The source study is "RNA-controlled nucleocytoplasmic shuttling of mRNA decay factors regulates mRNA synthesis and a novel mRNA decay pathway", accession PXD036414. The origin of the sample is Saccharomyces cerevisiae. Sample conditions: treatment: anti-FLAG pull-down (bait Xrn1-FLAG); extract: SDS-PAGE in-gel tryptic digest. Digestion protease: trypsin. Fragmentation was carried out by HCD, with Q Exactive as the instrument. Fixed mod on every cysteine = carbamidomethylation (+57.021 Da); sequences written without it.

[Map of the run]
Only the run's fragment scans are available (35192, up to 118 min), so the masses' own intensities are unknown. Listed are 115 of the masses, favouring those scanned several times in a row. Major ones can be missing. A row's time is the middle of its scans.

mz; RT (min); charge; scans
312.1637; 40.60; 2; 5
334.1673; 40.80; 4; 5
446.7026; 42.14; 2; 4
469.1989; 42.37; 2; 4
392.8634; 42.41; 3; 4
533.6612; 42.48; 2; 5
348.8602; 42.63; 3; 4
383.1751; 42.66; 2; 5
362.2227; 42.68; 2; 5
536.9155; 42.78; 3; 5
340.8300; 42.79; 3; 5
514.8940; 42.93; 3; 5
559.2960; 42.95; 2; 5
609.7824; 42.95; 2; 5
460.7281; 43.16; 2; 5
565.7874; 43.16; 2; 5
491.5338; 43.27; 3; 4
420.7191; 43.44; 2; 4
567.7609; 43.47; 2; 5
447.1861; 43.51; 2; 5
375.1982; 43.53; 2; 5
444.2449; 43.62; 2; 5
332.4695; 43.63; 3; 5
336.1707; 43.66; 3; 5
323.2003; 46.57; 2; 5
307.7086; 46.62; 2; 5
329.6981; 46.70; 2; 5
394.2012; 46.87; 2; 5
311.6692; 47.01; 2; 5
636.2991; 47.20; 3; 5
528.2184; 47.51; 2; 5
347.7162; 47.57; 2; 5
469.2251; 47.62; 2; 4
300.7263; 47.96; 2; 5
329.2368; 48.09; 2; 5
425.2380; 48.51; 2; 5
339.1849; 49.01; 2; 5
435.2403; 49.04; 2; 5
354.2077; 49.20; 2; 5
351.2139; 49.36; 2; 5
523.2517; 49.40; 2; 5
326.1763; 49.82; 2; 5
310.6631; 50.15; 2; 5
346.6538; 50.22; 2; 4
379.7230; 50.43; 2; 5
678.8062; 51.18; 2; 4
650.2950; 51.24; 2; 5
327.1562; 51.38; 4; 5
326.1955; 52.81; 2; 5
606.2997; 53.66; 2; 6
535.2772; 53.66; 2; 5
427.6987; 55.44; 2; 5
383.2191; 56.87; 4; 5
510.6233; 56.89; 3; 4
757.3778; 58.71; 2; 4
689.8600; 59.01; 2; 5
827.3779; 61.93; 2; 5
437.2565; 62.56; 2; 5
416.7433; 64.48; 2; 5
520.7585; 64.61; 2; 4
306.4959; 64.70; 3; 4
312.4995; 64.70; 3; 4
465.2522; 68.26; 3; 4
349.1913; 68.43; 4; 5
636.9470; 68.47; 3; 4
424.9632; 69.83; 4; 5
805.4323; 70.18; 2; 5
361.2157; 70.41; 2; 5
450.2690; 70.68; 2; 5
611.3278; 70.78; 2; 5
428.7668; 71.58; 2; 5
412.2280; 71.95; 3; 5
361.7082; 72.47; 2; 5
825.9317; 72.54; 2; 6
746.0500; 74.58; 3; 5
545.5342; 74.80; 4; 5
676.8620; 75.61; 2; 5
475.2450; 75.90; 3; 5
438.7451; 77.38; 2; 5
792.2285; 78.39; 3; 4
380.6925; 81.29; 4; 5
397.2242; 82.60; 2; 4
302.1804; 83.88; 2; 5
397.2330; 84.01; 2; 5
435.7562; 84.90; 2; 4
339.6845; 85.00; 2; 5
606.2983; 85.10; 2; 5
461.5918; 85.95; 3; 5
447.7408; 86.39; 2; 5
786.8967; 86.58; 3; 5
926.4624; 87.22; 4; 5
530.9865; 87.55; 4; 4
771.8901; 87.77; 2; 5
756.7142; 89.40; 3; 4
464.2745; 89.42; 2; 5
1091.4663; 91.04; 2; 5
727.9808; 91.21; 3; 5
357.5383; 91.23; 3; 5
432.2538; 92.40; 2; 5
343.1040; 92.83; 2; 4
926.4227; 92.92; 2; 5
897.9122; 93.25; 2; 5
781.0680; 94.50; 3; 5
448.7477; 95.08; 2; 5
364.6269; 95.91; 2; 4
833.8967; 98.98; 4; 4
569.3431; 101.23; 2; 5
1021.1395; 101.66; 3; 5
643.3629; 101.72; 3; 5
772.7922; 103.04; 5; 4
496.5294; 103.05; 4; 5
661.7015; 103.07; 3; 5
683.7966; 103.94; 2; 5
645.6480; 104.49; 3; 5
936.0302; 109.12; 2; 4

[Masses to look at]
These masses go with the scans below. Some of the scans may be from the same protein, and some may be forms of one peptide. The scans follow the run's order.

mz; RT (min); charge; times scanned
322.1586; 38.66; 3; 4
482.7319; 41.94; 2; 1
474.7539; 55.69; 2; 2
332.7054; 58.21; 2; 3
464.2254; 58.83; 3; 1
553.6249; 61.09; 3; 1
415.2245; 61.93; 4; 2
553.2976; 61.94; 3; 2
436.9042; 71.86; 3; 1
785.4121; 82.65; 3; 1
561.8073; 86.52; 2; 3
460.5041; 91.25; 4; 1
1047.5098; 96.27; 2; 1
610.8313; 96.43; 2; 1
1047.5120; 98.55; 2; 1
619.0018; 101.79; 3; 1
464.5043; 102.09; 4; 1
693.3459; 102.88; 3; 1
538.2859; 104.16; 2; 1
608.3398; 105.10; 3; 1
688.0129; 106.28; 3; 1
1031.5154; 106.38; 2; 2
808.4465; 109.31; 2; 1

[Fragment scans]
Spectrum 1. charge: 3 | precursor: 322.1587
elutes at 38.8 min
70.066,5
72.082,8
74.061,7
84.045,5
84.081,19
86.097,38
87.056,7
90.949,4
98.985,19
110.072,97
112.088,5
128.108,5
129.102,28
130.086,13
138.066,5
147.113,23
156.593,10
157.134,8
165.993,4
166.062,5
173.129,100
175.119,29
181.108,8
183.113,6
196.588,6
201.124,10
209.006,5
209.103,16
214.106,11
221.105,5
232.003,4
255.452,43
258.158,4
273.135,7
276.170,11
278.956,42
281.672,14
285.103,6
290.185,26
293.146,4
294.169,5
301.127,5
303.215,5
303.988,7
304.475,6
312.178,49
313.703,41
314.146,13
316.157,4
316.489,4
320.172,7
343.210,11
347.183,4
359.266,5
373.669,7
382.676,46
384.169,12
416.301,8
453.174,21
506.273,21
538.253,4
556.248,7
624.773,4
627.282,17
Annotated peaks: 175.12 = y1 +R; 312.18 = y2 +H; 156.59 = y2^2; 214.11 = y3^2 +D; 556.25 = y4 +E; 627.28 = y5 +A; 314.15 = y5^2; 382.68 = y6^2 +H; 255.45 = y6^3; 293.15 = y7^3 +I; 201.12 = b2 +SI; 294.17 = y2-H2O; 373.67 = y6-H2O^2; 183.11 = b2-H2O; 320.17 = b3-H2O; 173.13 = a2; 316.16 = prec-H2O^3; 181.11 = int(HA-CO); 209.10 = int(HA); 453.17 = int(HAED); 84.05 = Imm-E-H2O; 86.10 = Imm-L/I; 110.07 = Imm-H; 112.09 = Imm-R-NH3; 316.49 = prec-H2O^3+i
Best candidate: SIHAEDHR [secure]
Protein: RNA polymerase-associated protein CTR9 (CTR9, P89105)

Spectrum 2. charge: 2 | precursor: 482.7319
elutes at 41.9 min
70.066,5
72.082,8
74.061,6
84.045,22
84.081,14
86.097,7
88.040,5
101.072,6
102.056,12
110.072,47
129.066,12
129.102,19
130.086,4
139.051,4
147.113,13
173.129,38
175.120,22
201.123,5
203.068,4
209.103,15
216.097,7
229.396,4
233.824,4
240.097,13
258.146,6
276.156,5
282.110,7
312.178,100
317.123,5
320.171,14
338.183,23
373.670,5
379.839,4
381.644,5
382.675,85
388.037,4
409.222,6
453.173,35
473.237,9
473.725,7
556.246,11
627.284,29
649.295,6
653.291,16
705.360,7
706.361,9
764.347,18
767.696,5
The same neutral mass as scan 1, in a different charge state, but 3 min later. Shared peaks include that scan's b2, y1, y2, y4, y5 and y6^2.
Annotated peaks: 175.12 = y1 +R; 312.18 = y2 +H; 556.25 = y4 +ED; 627.28 = y5 +A; 764.35 = y6 +H; 382.68 = y6^2; 201.12 = b2 +SI; 338.18 = b3 +H; 409.22 = b4 +A; 653.29 = b6 +ED; 373.67 = y6-H2O^2; 320.17 = b3-H2O; 173.13 = a2; 473.73 = prec-H2O^2; 209.10 = int(HA); 453.17 = int(HAED); 84.05 = Imm-E-H2O; 86.10 = Imm-L/I; 88.04 = Imm-D; 102.06 = Imm-E; 110.07 = Imm-H
Best candidate: SIHAEDHR [secure]
Protein: RNA polymerase-associated protein CTR9 (CTR9, P89105)

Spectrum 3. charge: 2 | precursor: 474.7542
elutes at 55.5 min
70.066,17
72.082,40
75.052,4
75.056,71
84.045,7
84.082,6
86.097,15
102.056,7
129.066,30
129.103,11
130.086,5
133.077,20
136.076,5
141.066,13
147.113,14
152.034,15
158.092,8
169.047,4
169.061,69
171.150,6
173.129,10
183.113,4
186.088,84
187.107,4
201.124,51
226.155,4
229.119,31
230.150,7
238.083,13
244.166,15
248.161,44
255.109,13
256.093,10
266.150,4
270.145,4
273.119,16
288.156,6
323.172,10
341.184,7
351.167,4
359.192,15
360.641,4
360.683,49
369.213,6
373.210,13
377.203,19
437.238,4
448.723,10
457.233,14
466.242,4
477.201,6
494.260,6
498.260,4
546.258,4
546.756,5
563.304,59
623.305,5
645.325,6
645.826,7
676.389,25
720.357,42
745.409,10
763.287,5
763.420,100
Annotated peaks: 147.11 = y1 +K; 248.16 = y2 +T; 377.20 = y3 +E; 563.30 = y5 +SV; 676.39 = y6 +L; 763.42 = y7 +S; 186.09 = b2 +GQ; 273.12 = b3 +S; 129.10 = y1-H2O; 130.09 = y1-NH3; 230.15 = y2-H2O; 359.19 = y3-H2O; 745.41 = y7-H2O; 373.21 = y7-H2O^2; 437.24 = y8-H2O^2; 169.06 = b2-NH3; 255.11 = b3-H2O; 256.09 = b3-NH3; 158.09 = a2; 466.24 = prec-NH3^2; 173.13 = int(SL-CO); 183.11 = int(SL-H2O); 187.11 = int(SV); 201.12 = int(SL); 229.12 = int(VE); 270.15 = int(SLS-H2O); 288.16 = int(SLS); 72.08 = Imm-V; 84.05 = Imm-E-H2O; 84.08 = Imm-K-NH3; 86.10 = Imm-L/I; 102.06 = Imm-E
Best candidate: GQSLSVETK [secure]
Protein: RNA polymerase-associated protein CTR9 (CTR9, P89105)

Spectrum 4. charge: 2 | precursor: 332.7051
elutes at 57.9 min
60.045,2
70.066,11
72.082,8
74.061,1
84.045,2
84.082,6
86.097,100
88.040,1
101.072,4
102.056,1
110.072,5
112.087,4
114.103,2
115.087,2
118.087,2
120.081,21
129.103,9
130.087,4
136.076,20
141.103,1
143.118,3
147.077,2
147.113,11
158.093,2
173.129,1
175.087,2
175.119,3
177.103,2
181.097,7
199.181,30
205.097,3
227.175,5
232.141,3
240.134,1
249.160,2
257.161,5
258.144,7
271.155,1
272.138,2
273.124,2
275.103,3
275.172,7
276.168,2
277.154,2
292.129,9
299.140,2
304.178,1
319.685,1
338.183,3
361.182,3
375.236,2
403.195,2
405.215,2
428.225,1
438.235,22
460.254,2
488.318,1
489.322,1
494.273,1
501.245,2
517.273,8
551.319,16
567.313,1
Annotated peaks: none
Best candidate: unknown

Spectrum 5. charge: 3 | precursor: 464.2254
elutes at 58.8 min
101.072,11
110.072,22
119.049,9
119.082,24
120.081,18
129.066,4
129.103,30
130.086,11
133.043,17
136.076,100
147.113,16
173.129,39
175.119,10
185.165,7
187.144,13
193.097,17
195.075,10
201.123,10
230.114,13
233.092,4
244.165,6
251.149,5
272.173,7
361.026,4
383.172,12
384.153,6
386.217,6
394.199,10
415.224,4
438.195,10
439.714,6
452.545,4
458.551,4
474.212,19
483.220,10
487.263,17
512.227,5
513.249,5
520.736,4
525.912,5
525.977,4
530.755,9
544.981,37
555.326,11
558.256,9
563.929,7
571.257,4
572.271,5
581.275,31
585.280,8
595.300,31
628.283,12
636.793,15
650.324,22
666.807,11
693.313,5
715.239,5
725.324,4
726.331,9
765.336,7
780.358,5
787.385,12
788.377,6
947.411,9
Annotated peaks: 175.12 = y1 +R; 272.17 = y2 +P; 386.22 = y3 +N; 487.26 = y4 +T; 650.32 = y5 +Y; 787.39 = y6 +H; 394.20 = y6^2; 947.41 = y7 +C; 474.21 = y7^2; 530.76 = y8^2 +L; 581.28 = y9^2 +T; 230.11 = b2 +TQ; 572.27 = y9-H2O^2; 636.79 = y10-NH3^2; 458.55 = prec-NH3^3; 512.23 = int(TLCH); 101.07 = Imm-Q; 110.07 = Imm-H; 133.04 = Imm-C(cam); 136.08 = Imm-Y
Best candidate: TQTLCHYTNPR [secure]
Protein: Outer spore wall assembly protein SHE10 (SHE10, P53075)

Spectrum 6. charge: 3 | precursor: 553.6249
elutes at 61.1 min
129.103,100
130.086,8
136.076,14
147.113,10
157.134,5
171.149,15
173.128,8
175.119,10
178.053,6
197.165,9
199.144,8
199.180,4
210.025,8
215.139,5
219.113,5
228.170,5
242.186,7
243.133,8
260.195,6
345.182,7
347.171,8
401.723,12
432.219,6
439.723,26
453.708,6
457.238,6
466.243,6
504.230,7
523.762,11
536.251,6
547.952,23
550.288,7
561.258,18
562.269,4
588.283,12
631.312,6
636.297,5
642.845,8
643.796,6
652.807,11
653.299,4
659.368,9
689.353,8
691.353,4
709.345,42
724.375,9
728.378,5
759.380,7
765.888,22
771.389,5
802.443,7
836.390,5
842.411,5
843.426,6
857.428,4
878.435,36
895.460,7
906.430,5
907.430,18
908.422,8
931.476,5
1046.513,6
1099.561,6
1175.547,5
Annotated peaks: 175.12 = y1 +R; 432.22 = y3 +QE; 561.26 = y4 +E; 689.35 = y5 +K; 345.18 = y5^2; 802.44 = y6 +L; 401.72 = y6^2; 931.48 = y7 +E; 466.24 = y7^2; 1046.51 = y8 +N[+0.9840]; 523.76 = y8^2; 1175.55 = y9 +E; 588.28 = y9^2; 652.81 = y10^2 +E; 709.35 = y11^2 +L; 765.89 = y12^2 +I; 242.19 = b2 +KI; 728.38 = b6; 857.43 = b7 +E; 457.24 = y7-H2O^2; 643.80 = y10-H2O^2; 547.95 = prec-NH3^3
Best candidate: KILEEN[+0.9840]ELKEQER [secure]
Protein: a variant or close relative of RNA polymerase-associated protein CTR9 (CTR9, P89105)

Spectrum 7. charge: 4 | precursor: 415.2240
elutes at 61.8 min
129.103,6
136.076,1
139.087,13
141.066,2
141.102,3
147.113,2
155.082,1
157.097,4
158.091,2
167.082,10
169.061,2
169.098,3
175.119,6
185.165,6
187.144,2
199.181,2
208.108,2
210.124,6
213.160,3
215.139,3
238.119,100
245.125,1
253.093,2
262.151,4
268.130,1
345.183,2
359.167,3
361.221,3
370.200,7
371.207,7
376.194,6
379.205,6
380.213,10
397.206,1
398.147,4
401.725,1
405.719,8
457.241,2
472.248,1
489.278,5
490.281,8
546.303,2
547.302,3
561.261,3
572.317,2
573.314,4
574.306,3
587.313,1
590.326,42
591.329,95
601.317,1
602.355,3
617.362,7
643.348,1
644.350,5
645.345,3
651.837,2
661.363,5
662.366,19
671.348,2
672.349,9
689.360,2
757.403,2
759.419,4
Against scan 6, this peptide measures about 0.99 Da lighter. Shared peaks include that scan's y1, y4, y5, y5^2 and y6^2.
Annotated peaks: 175.12 = y1 +R; 561.26 = y4 +EQE; 689.36 = y5 +K; 345.18 = y5^2; 401.73 = y6^2 +L; 158.09 = y1-NH3; 671.35 = y5-H2O; 457.24 = y7-H2O^2
Best candidate: KILEENELKEQER [probable]
Protein: a variant or close relative of RNA polymerase-associated protein CTR9 (CTR9, P89105)

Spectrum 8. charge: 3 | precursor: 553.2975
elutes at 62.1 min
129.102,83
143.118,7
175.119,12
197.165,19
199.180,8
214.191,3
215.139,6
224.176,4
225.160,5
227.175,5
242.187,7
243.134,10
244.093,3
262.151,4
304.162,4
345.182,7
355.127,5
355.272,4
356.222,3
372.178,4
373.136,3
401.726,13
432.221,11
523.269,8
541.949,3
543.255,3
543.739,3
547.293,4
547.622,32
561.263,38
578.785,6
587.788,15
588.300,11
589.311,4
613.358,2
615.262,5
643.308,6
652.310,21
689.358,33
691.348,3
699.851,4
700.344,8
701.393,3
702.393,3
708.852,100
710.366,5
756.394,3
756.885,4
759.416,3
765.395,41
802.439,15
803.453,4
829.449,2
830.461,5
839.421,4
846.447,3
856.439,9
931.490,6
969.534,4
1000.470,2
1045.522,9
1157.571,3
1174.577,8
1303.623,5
The same neutral mass as scan 7, at another charge and at about the same time. Recurring here: that scan's y1, y4, y5, y5^2 and y6^2.
Annotated peaks: 175.12 = y1 +R; 304.16 = y2 +E; 432.22 = y3 +Q; 561.26 = y4 +E; 689.36 = y5 +K; 345.18 = y5^2; 802.44 = y6 +L; 401.73 = y6^2; 931.49 = y7 +E; 1045.52 = y8 +N; 523.27 = y8^2; 1174.58 = y9 +E; 587.79 = y9^2; 1303.62 = y10 +E; 652.31 = y10^2; 708.85 = y11^2 +L; 765.40 = y12^2 +I; 242.19 = b2 +KI; 355.27 = b3 +L; 613.36 = b5 +EE; 856.44 = b7 +NE; 969.53 = b8 +L; 543.26 = y4-H2O; 578.79 = y9-H2O^2; 643.31 = y10-H2O^2; 699.85 = y11-H2O^2; 700.34 = y11-NH3^2; 756.39 = y12-H2O^2; 756.89 = y12-NH3^2; 224.18 = b2-H2O; 225.16 = b2-NH3; 710.37 = b6-NH3; 839.42 = b7-NH3; 214.19 = a2; 547.29 = prec-H2O^3; 547.62 = prec-NH3^3; 199.18 = int(IL-CO); 215.14 = int(LE-CO); 227.18 = int(IL); 243.13 = int(LE); 244.09 = int(EN); 355.13 = int(EEN-H2O); 372.18 = int(LEE); 373.14 = int(EEN)
Best candidate: KILEENELKEQER [secure]
Protein: a variant or close relative of RNA polymerase-associated protein CTR9 (CTR9, P89105)

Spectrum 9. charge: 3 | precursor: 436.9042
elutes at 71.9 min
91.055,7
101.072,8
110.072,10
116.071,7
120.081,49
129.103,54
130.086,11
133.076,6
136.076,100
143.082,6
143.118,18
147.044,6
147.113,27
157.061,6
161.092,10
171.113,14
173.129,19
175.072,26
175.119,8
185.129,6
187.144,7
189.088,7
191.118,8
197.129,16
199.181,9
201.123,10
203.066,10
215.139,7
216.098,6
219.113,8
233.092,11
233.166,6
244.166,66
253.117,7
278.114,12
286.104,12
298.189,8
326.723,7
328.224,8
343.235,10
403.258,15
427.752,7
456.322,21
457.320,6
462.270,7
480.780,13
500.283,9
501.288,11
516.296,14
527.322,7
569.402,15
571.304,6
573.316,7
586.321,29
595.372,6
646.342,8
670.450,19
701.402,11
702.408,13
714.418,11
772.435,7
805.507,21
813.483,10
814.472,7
Annotated peaks: 147.11 = y1 +K; 586.32 = y5; 714.42 = y6 +K; 813.48 = y7 +V; 480.78 = y8^2 +F; 516.30 = y9^2 +A; 573.32 = y10^2 +N; 278.11 = b2 +YN; 129.10 = y1-H2O; 130.09 = y1-NH3; 120.08 = Imm-F; 136.08 = Imm-Y
Best candidate: YNAFVKPNLDK [secure]
Protein: Outer spore wall assembly protein SHE10 (SHE10, P53075)

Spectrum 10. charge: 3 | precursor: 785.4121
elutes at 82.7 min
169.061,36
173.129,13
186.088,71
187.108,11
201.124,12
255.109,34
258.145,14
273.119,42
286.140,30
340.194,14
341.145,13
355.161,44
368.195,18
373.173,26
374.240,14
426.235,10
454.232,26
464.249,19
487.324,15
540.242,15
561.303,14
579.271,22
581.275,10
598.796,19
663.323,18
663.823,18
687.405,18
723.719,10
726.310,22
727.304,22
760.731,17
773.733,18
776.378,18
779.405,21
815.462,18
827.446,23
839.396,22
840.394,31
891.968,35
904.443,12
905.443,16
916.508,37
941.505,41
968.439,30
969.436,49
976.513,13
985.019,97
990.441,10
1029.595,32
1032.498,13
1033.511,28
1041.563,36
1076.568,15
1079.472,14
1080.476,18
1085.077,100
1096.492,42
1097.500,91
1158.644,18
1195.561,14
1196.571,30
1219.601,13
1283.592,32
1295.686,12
Annotated peaks: 374.24 = y3 +NLK; 487.32 = y4 +L; 687.41 = y6 +AE; 815.46 = y7 +Q; 916.51 = y8 +T; 1029.60 = y9 +L; 1158.64 = y10 +E; 1295.69 = y11 +H; 827.45 = y14^2 +TKE; 891.97 = y15^2 +E; 941.51 = y16^2 +V; 985.02 = y17^2 +S; 1041.56 = y18^2 +L; 1085.08 = y19^2 +S; 723.72 = y19^3; 186.09 = b2 +GQ; 273.12 = b3 +S; 598.80 = b11^2; 663.32 = b12^2 +E; 976.51 = y17-NH3^2; 1076.57 = y19-NH3^2; 169.06 = b2-NH3; 255.11 = b3-H2O; 368.20 = b4-H2O; 779.41 = prec-H2O^3; 173.13 = int(SL-CO); 187.11 = int(SV); 201.12 = int(SL); 258.15 = int(KE); 663.82 = b12^2+i
Best candidate: GQSLSVETKEHELTQAELNLK [secure]
Protein: RNA polymerase-associated protein CTR9 (CTR9, P89105)

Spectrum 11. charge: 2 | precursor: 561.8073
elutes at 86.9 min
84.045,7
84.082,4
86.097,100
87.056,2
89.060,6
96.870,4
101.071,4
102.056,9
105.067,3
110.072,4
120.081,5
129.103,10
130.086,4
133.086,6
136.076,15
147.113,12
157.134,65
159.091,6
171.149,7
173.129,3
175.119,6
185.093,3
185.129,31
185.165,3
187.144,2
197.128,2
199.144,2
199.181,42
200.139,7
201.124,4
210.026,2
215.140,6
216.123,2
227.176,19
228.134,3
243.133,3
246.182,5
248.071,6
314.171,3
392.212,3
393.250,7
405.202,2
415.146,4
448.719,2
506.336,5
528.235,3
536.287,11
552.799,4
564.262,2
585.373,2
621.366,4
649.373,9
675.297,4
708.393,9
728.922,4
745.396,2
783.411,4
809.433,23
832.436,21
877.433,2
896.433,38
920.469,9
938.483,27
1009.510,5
Annotated peaks: 147.11 = y1 +K; 246.18 = y2 +V; 393.25 = y3 +F; 506.34 = y4 +L; 621.37 = y5 +D; 708.39 = y6 +S; 809.43 = y7 +T; 938.48 = y8 +E; 185.13 = b2 +AL; 314.17 = b3 +E; 877.43 = b8; 129.10 = y1-H2O; 130.09 = y1-NH3; 920.47 = y8-H2O; 157.13 = a2; 552.80 = prec-H2O^2; 215.14 = int(LE-CO); 243.13 = int(LE); 84.05 = Imm-E-H2O; 84.08 = Imm-K-NH3; 86.10 = Imm-L/I; 102.06 = Imm-E; 120.08 = Imm-F
Best candidate: ALETSDLFVK [secure]
Protein: RNA polymerase-associated protein CTR9 (CTR9, P89105)

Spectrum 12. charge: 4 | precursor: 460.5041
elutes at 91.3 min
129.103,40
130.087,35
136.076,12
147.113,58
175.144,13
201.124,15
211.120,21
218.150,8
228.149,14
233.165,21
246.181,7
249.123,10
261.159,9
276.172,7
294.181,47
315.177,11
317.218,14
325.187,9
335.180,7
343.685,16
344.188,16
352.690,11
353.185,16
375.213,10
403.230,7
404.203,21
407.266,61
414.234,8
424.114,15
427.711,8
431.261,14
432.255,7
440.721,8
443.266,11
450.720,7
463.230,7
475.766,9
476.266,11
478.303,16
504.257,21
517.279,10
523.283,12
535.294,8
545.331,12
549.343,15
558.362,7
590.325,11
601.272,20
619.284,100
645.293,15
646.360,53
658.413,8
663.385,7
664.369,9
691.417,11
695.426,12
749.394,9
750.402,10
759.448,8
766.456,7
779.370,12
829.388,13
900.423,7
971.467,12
Annotated peaks: 147.11 = y1 +K; 218.15 = y2 +A; 558.36 = y5 +LNL; 695.43 = y6 +H; 766.46 = y7 +A; 535.29 = y9^2 +TW[+15.9949]; 523.28 = y13^3; 129.10 = y1-H2O; 130.09 = y1-NH3; 201.12 = y2-NH3
Best candidate: ASLHTFLTW[+15.9949]AHLNLAK [uncertain]
Protein: RNA polymerase-associated protein CTR9 (CTR9, P89105), if the peptide is right

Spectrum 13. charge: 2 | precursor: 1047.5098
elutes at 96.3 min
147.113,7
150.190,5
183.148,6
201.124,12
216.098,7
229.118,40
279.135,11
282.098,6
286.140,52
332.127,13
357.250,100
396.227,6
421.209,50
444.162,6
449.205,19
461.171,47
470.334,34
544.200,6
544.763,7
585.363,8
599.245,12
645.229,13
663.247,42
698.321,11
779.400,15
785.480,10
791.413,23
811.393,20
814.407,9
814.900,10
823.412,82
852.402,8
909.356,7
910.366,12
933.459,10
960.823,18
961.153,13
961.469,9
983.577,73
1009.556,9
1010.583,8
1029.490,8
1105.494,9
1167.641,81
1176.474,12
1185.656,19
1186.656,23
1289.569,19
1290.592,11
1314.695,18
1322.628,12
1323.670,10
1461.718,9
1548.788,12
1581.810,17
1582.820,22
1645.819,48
Annotated peaks: 147.11 = y1 +K; 357.25 = y3 +PL; 470.33 = y4 +I; 585.36 = y5 +D; 785.48 = y7 +SL; 983.58 = y9 +PT; 1185.66 = y10 +W[+15.9949]; 1314.70 = y11 +E; 1461.72 = y12 +M[+15.9949]; 1645.82 = y14 +PS; 823.41 = y14^2; 933.46 = y16^2 +GY; 229.12 = b2 +VE; 286.14 = b3 +G; 449.21 = b4 +Y; 909.36 = b8; 1167.64 = y10-H2O; 1581.81 = y14-CH4SO; 791.41 = y14-CH4SO^2; 814.41 = y14-H2O^2; 814.90 = y14-NH3^2; 201.12 = a2; 421.21 = a4; 332.13 = int(EW[+15.9949]); 461.17 = int(PSM[+15.9949]E); 663.25 = int(PSM[+15.9949]EW[+15.9949]); 1186.66 = y10+i; 1582.82 = y14-CH4SO+i
Best candidate: VEGYPSM[+15.9949]EW[+15.9949]PTSLDIPLK [probable]
Protein: RNA polymerase-associated protein CTR9 (CTR9, P89105)

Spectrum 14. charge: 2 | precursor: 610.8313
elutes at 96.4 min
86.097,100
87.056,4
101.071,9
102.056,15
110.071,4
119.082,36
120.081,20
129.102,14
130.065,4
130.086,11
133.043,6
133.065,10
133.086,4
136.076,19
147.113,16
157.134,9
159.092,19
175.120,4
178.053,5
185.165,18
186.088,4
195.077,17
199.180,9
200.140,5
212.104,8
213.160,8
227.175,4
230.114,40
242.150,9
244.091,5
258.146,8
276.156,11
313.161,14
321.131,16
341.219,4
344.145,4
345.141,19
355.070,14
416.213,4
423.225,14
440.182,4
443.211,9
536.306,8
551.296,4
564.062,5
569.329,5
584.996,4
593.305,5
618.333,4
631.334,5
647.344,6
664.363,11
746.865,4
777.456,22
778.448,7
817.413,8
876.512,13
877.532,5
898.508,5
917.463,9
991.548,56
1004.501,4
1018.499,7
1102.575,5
Annotated peaks: 147.11 = y1 +K; 276.16 = y2 +E; 423.23 = y3 +F; 536.31 = y4 +L; 664.36 = y5 +Q; 777.46 = y6 +I; 876.51 = y7 +V; 991.55 = y8 +D; 230.11 = b2 +TQ; 345.14 = b3 +D; 129.10 = y1-H2O; 130.09 = y1-NH3; 258.15 = y2-H2O; 647.34 = y5-NH3; 1102.58 = y9-NH3; 551.30 = y9-H2O^2; 212.10 = b2-H2O; 185.17 = int(VI-CO); 213.16 = int(VI); 242.15 = int(IQ); 341.22 = int(VIQ); 86.10 = Imm-L/I; 101.07 = Imm-Q; 102.06 = Imm-E; 120.08 = Imm-F
Best candidate: TQDVIQLFEK [secure]
Protein: Outer spore wall assembly protein SHE10 (SHE10, P53075)

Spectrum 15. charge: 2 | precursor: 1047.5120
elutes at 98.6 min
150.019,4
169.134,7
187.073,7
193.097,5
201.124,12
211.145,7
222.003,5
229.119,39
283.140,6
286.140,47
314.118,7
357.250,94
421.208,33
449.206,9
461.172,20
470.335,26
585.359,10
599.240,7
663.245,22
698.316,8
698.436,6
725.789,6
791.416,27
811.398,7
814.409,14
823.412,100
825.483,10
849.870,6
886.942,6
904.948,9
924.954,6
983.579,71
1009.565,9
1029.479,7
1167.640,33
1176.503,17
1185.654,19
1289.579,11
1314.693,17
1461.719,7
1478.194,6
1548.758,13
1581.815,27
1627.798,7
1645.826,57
The same precursor as scan 13, but 2 min later. Recurring here: scan 13's y4, y5, y9, y10, y11, y12, y14 and y14^2.
Annotated peaks: 357.25 = y3 +PLK; 470.34 = y4 +I; 585.36 = y5 +D; 698.44 = y6 +L; 983.58 = y9 +PTS; 1185.65 = y10 +W[+15.9949]; 1314.69 = y11 +E; 1461.72 = y12 +M[+15.9949]; 1548.76 = y13 +S; 1645.83 = y14 +P; 823.41 = y14^2; 904.95 = y15^2 +Y; 229.12 = b2 +VE; 286.14 = b3 +G; 449.21 = b4 +Y; 1167.64 = y10-H2O; 1581.82 = y14-CH4SO; 1627.80 = y14-H2O; 791.42 = y14-CH4SO^2; 814.41 = y14-H2O^2; 924.95 = y16-NH3^2; 201.12 = a2; 421.21 = a4; 187.07 = int(EG); 211.15 = int(IP); 461.17 = int(PSM[+15.9949]E); 663.25 = int(PSM[+15.9949]EW[+15.9949])
Best candidate: VEGYPSM[+15.9949]EW[+15.9949]PTSLDIPLK [probable]
Protein: RNA polymerase-associated protein CTR9 (CTR9, P89105)

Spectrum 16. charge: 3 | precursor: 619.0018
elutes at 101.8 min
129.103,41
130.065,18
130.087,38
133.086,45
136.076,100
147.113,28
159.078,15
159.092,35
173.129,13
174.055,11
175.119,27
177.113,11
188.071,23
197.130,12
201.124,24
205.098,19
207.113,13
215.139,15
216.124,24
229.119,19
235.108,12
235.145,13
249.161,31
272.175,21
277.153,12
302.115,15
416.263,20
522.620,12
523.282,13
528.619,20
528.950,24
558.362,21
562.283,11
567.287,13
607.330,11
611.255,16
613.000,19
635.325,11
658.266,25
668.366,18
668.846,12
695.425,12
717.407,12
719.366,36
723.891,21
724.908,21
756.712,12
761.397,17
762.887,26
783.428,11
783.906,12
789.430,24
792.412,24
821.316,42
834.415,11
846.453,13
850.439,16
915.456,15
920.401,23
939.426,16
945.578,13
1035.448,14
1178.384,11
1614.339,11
Annotated peaks: 147.11 = y1 +K; 558.36 = y5; 695.43 = y6 +H; 723.89 = y12^2; 792.41 = y13^2 +H; 528.62 = y13^3; 159.08 = b2 +AS; 762.89 = b13^2; 129.10 = y1-H2O; 130.09 = y1-NH3; 201.12 = y2-NH3; 783.43 = y13-H2O^2; 783.91 = y13-NH3^2; 613.00 = prec-H2O^3; 159.09 = Imm-W; 528.95 = y13^3+i
Best candidate: ASLHTFLTW[+31.9898]AHLNLAK [outside chance]
Protein: RNA polymerase-associated protein CTR9 (CTR9, P89105), if the peptide is right

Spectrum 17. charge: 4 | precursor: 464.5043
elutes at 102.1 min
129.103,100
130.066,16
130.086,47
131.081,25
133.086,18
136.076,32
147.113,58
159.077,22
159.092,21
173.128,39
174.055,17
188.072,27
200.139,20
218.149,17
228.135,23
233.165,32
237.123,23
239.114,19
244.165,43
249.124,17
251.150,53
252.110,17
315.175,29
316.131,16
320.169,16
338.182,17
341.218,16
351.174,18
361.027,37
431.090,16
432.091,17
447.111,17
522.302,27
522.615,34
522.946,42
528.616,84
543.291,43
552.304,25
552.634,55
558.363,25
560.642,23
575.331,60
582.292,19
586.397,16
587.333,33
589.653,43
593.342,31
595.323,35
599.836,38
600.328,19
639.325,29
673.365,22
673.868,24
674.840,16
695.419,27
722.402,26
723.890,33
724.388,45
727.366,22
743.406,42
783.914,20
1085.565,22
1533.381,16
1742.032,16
Annotated peaks: 147.11 = y1 +K; 218.15 = y2 +A; 558.36 = y5 +LNL; 695.42 = y6 +H; 1085.57 = y9 +TW[+31.9898]A; 543.29 = y9^2; 599.84 = y10^2 +L; 673.37 = y11^2 +F; 723.89 = y12^2 +T; 528.62 = y13^3 +H; 595.32 = y15^3 +SL; 159.08 = b2 +AS; 129.10 = y1-H2O; 130.09 = y1-NH3; 200.14 = y2-H2O; 783.91 = y13-NH3^2; 639.33 = b6-H2O; 320.17 = b6-H2O^2; 131.08 = a2; 244.17 = a3; 338.18 = int(SLH); 341.22 = int(LNL); 159.09 = Imm-W; 673.87 = y11^2+i; 724.39 = y12^2+i
Best candidate: ASLHTFLTW[+31.9898]AHLNLAK [probable]
Protein: RNA polymerase-associated protein CTR9 (CTR9, P89105)

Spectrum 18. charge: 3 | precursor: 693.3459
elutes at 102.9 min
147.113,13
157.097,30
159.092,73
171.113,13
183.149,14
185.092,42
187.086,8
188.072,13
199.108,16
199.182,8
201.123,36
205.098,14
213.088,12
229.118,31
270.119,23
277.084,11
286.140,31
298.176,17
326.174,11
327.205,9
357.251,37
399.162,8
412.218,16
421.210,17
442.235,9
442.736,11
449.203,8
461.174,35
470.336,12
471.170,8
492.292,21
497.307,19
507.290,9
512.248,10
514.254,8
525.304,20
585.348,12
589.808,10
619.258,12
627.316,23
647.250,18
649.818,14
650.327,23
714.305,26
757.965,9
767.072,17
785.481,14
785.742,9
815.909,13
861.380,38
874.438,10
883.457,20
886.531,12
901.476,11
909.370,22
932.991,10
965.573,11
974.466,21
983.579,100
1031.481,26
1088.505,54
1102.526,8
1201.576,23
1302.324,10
Relative to scan 13, this peptide measures about 15.99 Da lighter. Shared peaks include scan 13's b3, b4, b8, y1, y3, y4, y7 and y9.
Annotated peaks: 147.11 = y1 +K; 357.25 = y3 +PL; 470.34 = y4 +I; 785.48 = y7 +SLD; 886.53 = y8 +T; 983.58 = y9 +P; 492.29 = y9^2; 229.12 = b2 +VE; 286.14 = b3 +G; 449.20 = b4 +Y; 909.37 = b8; 965.57 = y9-H2O; 201.12 = a2; 421.21 = a4; 326.17 = int(DIP); 461.17 = int(PSM[+15.9949]E); 514.25 = int(PTSLD); 647.25 = int(PSM[+15.9949]EW); 159.09 = Imm-W
Best candidate: VEGYPSM[+15.9949]EWPTSLDIPLK [secure]
Protein: RNA polymerase-associated protein CTR9 (CTR9, P89105)

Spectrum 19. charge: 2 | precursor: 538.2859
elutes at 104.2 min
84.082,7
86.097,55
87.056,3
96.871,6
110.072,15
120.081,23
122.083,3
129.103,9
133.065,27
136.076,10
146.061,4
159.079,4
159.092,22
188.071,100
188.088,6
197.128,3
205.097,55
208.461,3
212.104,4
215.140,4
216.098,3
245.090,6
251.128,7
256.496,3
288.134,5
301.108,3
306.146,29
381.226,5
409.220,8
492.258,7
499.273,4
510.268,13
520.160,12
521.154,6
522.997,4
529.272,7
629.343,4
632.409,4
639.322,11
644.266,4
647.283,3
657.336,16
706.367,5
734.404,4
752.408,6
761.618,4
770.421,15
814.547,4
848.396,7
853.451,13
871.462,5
Annotated peaks: 205.10 = y1 +W; 306.15 = y2 +T; 159.08 = b2 +AS; 409.22 = b4 +LH; 510.27 = b5 +T; 657.34 = b6 +F; 770.42 = b7 +L; 871.46 = b8 +T; 288.13 = y2-H2O; 492.26 = b5-H2O; 639.32 = b6-H2O; 752.41 = b7-H2O; 853.45 = b8-H2O; 381.23 = a4; 629.34 = a6; 197.13 = int(LT-H2O); 215.14 = int(LT); 86.10 = Imm-L/I; 110.07 = Imm-H; 120.08 = Imm-F; 159.09 = Imm-W
Best candidate: ASLHTFLTW [secure]
Protein: RNA polymerase-associated protein CTR9 (CTR9, P89105)

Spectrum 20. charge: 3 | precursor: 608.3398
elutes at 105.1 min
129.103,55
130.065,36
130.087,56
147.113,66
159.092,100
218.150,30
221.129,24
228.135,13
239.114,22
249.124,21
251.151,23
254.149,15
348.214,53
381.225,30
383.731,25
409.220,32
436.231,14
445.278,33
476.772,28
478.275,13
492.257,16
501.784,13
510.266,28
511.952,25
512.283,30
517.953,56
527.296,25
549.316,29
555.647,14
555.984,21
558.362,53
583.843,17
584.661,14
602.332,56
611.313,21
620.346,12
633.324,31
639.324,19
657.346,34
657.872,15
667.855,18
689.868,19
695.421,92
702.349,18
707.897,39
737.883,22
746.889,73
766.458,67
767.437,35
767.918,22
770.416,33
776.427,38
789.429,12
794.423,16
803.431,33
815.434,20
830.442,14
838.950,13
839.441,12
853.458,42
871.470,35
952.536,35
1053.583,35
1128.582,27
Compared with scan 17, this peptide measures about 31.99 Da lighter. The peaks in common include scan 17's y1, y2, y5 and y6. Moved by the same mass, divided by the ion's charge: that scan's y9 to 1053.58, y9^2 to 527.30, y10^2 to 583.84, y12^2 to 707.90, y13^3 to 517.95.
Annotated peaks: 147.11 = y1 +K; 218.15 = y2 +A; 445.28 = y4 +NL; 558.36 = y5 +L; 695.42 = y6 +H; 348.21 = y6^2; 766.46 = y7 +A; 383.73 = y7^2; 952.54 = y8 +W; 476.77 = y8^2; 1053.58 = y9 +T; 527.30 = y9^2; 583.84 = y10^2 +L; 707.90 = y12^2 +TF; 776.43 = y13^2 +H; 517.95 = y13^3; 555.65 = y14^3 +L; 584.66 = y15^3 +S; 409.22 = b4; 510.27 = b5 +T; 770.42 = b7 +FL; 871.47 = b8 +T; 1128.58 = b10 +WA; 633.32 = b11^2 +H; 689.87 = b12^2 +L; 746.89 = b13^2 +N; 803.43 = b14^2 +L; 838.95 = b15^2 +A; 129.10 = y1-H2O; 130.09 = y1-NH3; 767.92 = y13-NH3^2; 254.15 = b3-H2O; 492.26 = b5-H2O; 639.32 = b6-H2O; 853.46 = b8-H2O; 737.88 = b13-H2O^2; 794.42 = b14-H2O^2; 830.44 = b15-NH3^2; 381.23 = a4; 602.33 = prec-H2O^3; 221.13 = int(TF-CO); 228.14 = int(LN); 239.11 = int(HT); 249.12 = int(TF); 251.15 = int(LH); 436.23 = int(AHLN); 478.28 = int(HLNL); 159.09 = Imm-W; 555.98 = y14^3+i
Best candidate: ASLHTFLTWAHLNLAK [secure]
Protein: RNA polymerase-associated protein CTR9 (CTR9, P89105)

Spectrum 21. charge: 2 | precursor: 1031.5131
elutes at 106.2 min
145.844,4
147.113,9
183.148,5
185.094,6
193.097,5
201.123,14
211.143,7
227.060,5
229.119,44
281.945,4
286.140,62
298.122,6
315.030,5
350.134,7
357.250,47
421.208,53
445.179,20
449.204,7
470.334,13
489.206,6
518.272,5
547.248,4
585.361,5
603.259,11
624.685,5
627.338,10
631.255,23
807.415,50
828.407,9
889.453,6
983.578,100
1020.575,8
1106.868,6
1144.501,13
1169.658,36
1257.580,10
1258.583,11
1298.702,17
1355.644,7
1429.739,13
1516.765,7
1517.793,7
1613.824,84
Against scan 18, the neutral mass is about 16.00 Da lighter. The peaks in common include that scan's b2, b3, b4, y1, y3, y4 and y9.
Annotated peaks: 147.11 = y1 +K; 357.25 = y3 +PL; 470.33 = y4 +I; 585.36 = y5 +D; 983.58 = y9; 1169.66 = y10 +W; 1298.70 = y11 +E; 1429.74 = y12 +M; 1516.77 = y13 +S; 1613.82 = y14 +P; 807.42 = y14^2; 229.12 = b2 +VE; 286.14 = b3 +G; 449.20 = b4 +Y; 201.12 = a2; 421.21 = a4; 183.15 = int(IP-CO); 185.09 = int(PS); 211.14 = int(IP); 350.13 = int(EGY); 445.18 = int(PSME); 627.34 = int(PTSLDI); 631.26 = int(PSMEW)
Best candidate: VEGYPSMEWPTSLDIPLK [secure]
Protein: RNA polymerase-associated protein CTR9 (CTR9, P89105)

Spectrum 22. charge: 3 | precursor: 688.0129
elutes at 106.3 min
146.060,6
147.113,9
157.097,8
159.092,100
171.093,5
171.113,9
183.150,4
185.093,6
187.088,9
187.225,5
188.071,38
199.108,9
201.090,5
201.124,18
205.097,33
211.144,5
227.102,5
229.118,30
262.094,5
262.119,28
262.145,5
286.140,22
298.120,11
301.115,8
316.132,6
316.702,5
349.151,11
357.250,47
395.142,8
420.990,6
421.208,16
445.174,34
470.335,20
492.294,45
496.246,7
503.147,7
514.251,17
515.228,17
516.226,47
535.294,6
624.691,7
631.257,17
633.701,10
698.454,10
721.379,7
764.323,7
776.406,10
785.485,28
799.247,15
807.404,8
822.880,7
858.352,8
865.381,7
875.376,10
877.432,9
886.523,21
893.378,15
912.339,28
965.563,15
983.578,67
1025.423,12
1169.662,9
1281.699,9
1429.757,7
Same neutral mass as scan 21, at another charge and at about the same time. Shared peaks include that scan's b3, y1, y3, y4, y9, y10, y12 and y14^2.
Annotated peaks: 147.11 = y1 +K; 357.25 = y3 +PL; 470.34 = y4 +I; 698.45 = y6 +LD; 785.49 = y7 +S; 886.52 = y8 +T; 983.58 = y9 +P; 492.29 = y9^2; 1169.66 = y10 +W; 1429.76 = y12 +ME; 807.40 = y14^2 +PS; 229.12 = b2 +VE; 286.14 = b3 +G; 764.32 = b7; 893.38 = b8 +E; 965.56 = y9-H2O; 875.38 = b8-H2O; 201.12 = a2; 865.38 = a8; 157.10 = int(PS-CO); 171.11 = int(PT-CO); 183.15 = int(IP-CO); 185.09 = int(PS); 199.11 = int(PT); 211.14 = int(IP); 298.12 = int(EW-H2O); 316.13 = int(EW); 445.17 = int(PSME); 514.25 = int(PTSLD); 631.26 = int(PSMEW); 159.09 = Imm-W
Best candidate: VEGYPSMEWPTSLDIPLK [secure]
Protein: RNA polymerase-associated protein CTR9 (CTR9, P89105)

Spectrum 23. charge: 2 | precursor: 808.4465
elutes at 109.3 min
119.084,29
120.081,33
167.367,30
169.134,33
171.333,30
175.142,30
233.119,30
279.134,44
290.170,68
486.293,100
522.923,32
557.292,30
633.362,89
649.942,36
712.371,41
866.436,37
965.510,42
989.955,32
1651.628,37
Annotated peaks: none
Best candidate: none found

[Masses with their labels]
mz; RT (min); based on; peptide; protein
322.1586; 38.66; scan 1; SIHAEDHR; CTR9
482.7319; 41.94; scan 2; SIHAEDHR; CTR9
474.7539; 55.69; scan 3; GQSLSVETK; CTR9
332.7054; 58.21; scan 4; not assigned; -
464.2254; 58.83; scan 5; TQTLCHYTNPR; SHE10
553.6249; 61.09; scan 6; KILEEN[+0.9840]ELKEQER; a variant or close relative of CTR9
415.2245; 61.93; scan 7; KILEENELKEQER; a variant or close relative of CTR9
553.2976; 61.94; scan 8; KILEENELKEQER; a variant or close relative of CTR9
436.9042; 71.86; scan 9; YNAFVKPNLDK; SHE10
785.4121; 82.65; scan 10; GQSLSVETKEHELTQAELNLK; CTR9
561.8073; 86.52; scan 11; ALETSDLFVK; CTR9
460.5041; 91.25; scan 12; ASLHTFLTW[+15.9949]AHLNLAK (only a guess); CTR9, if the peptide is right
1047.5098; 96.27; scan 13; VEGYPSM[+15.9949]EW[+15.9949]PTSLDIPLK; CTR9
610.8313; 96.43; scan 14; TQDVIQLFEK; SHE10
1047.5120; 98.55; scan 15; VEGYPSM[+15.9949]EW[+15.9949]PTSLDIPLK; CTR9
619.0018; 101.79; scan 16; ASLHTFLTW[+31.9898]AHLNLAK (only a guess); CTR9, if the peptide is right
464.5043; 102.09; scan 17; ASLHTFLTW[+31.9898]AHLNLAK; CTR9
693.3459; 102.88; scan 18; VEGYPSM[+15.9949]EWPTSLDIPLK; CTR9
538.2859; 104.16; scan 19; ASLHTFLTW; CTR9
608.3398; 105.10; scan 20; ASLHTFLTWAHLNLAK; CTR9
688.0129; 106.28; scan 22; VEGYPSMEWPTSLDIPLK; CTR9
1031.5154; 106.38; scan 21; VEGYPSMEWPTSLDIPLK; CTR9
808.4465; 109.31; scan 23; not assigned; -

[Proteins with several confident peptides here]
- Scans 1, 2, 3, 6, 7, 8, 10, 11, 13, 15, 17, 18, 19, 20, 21 and 22: 8 peptides of RNA polymerase-associated protein CTR9 (CTR9, P89105) or of its close relatives. Scans 12 and 16 may belong here too.
- Scans 5, 9 and 14: 3 peptides of Outer spore wall assembly protein SHE10 (SHE10, P53075). These scans cover residues 34-44, 130-140 and 290-299 of its 577 residues.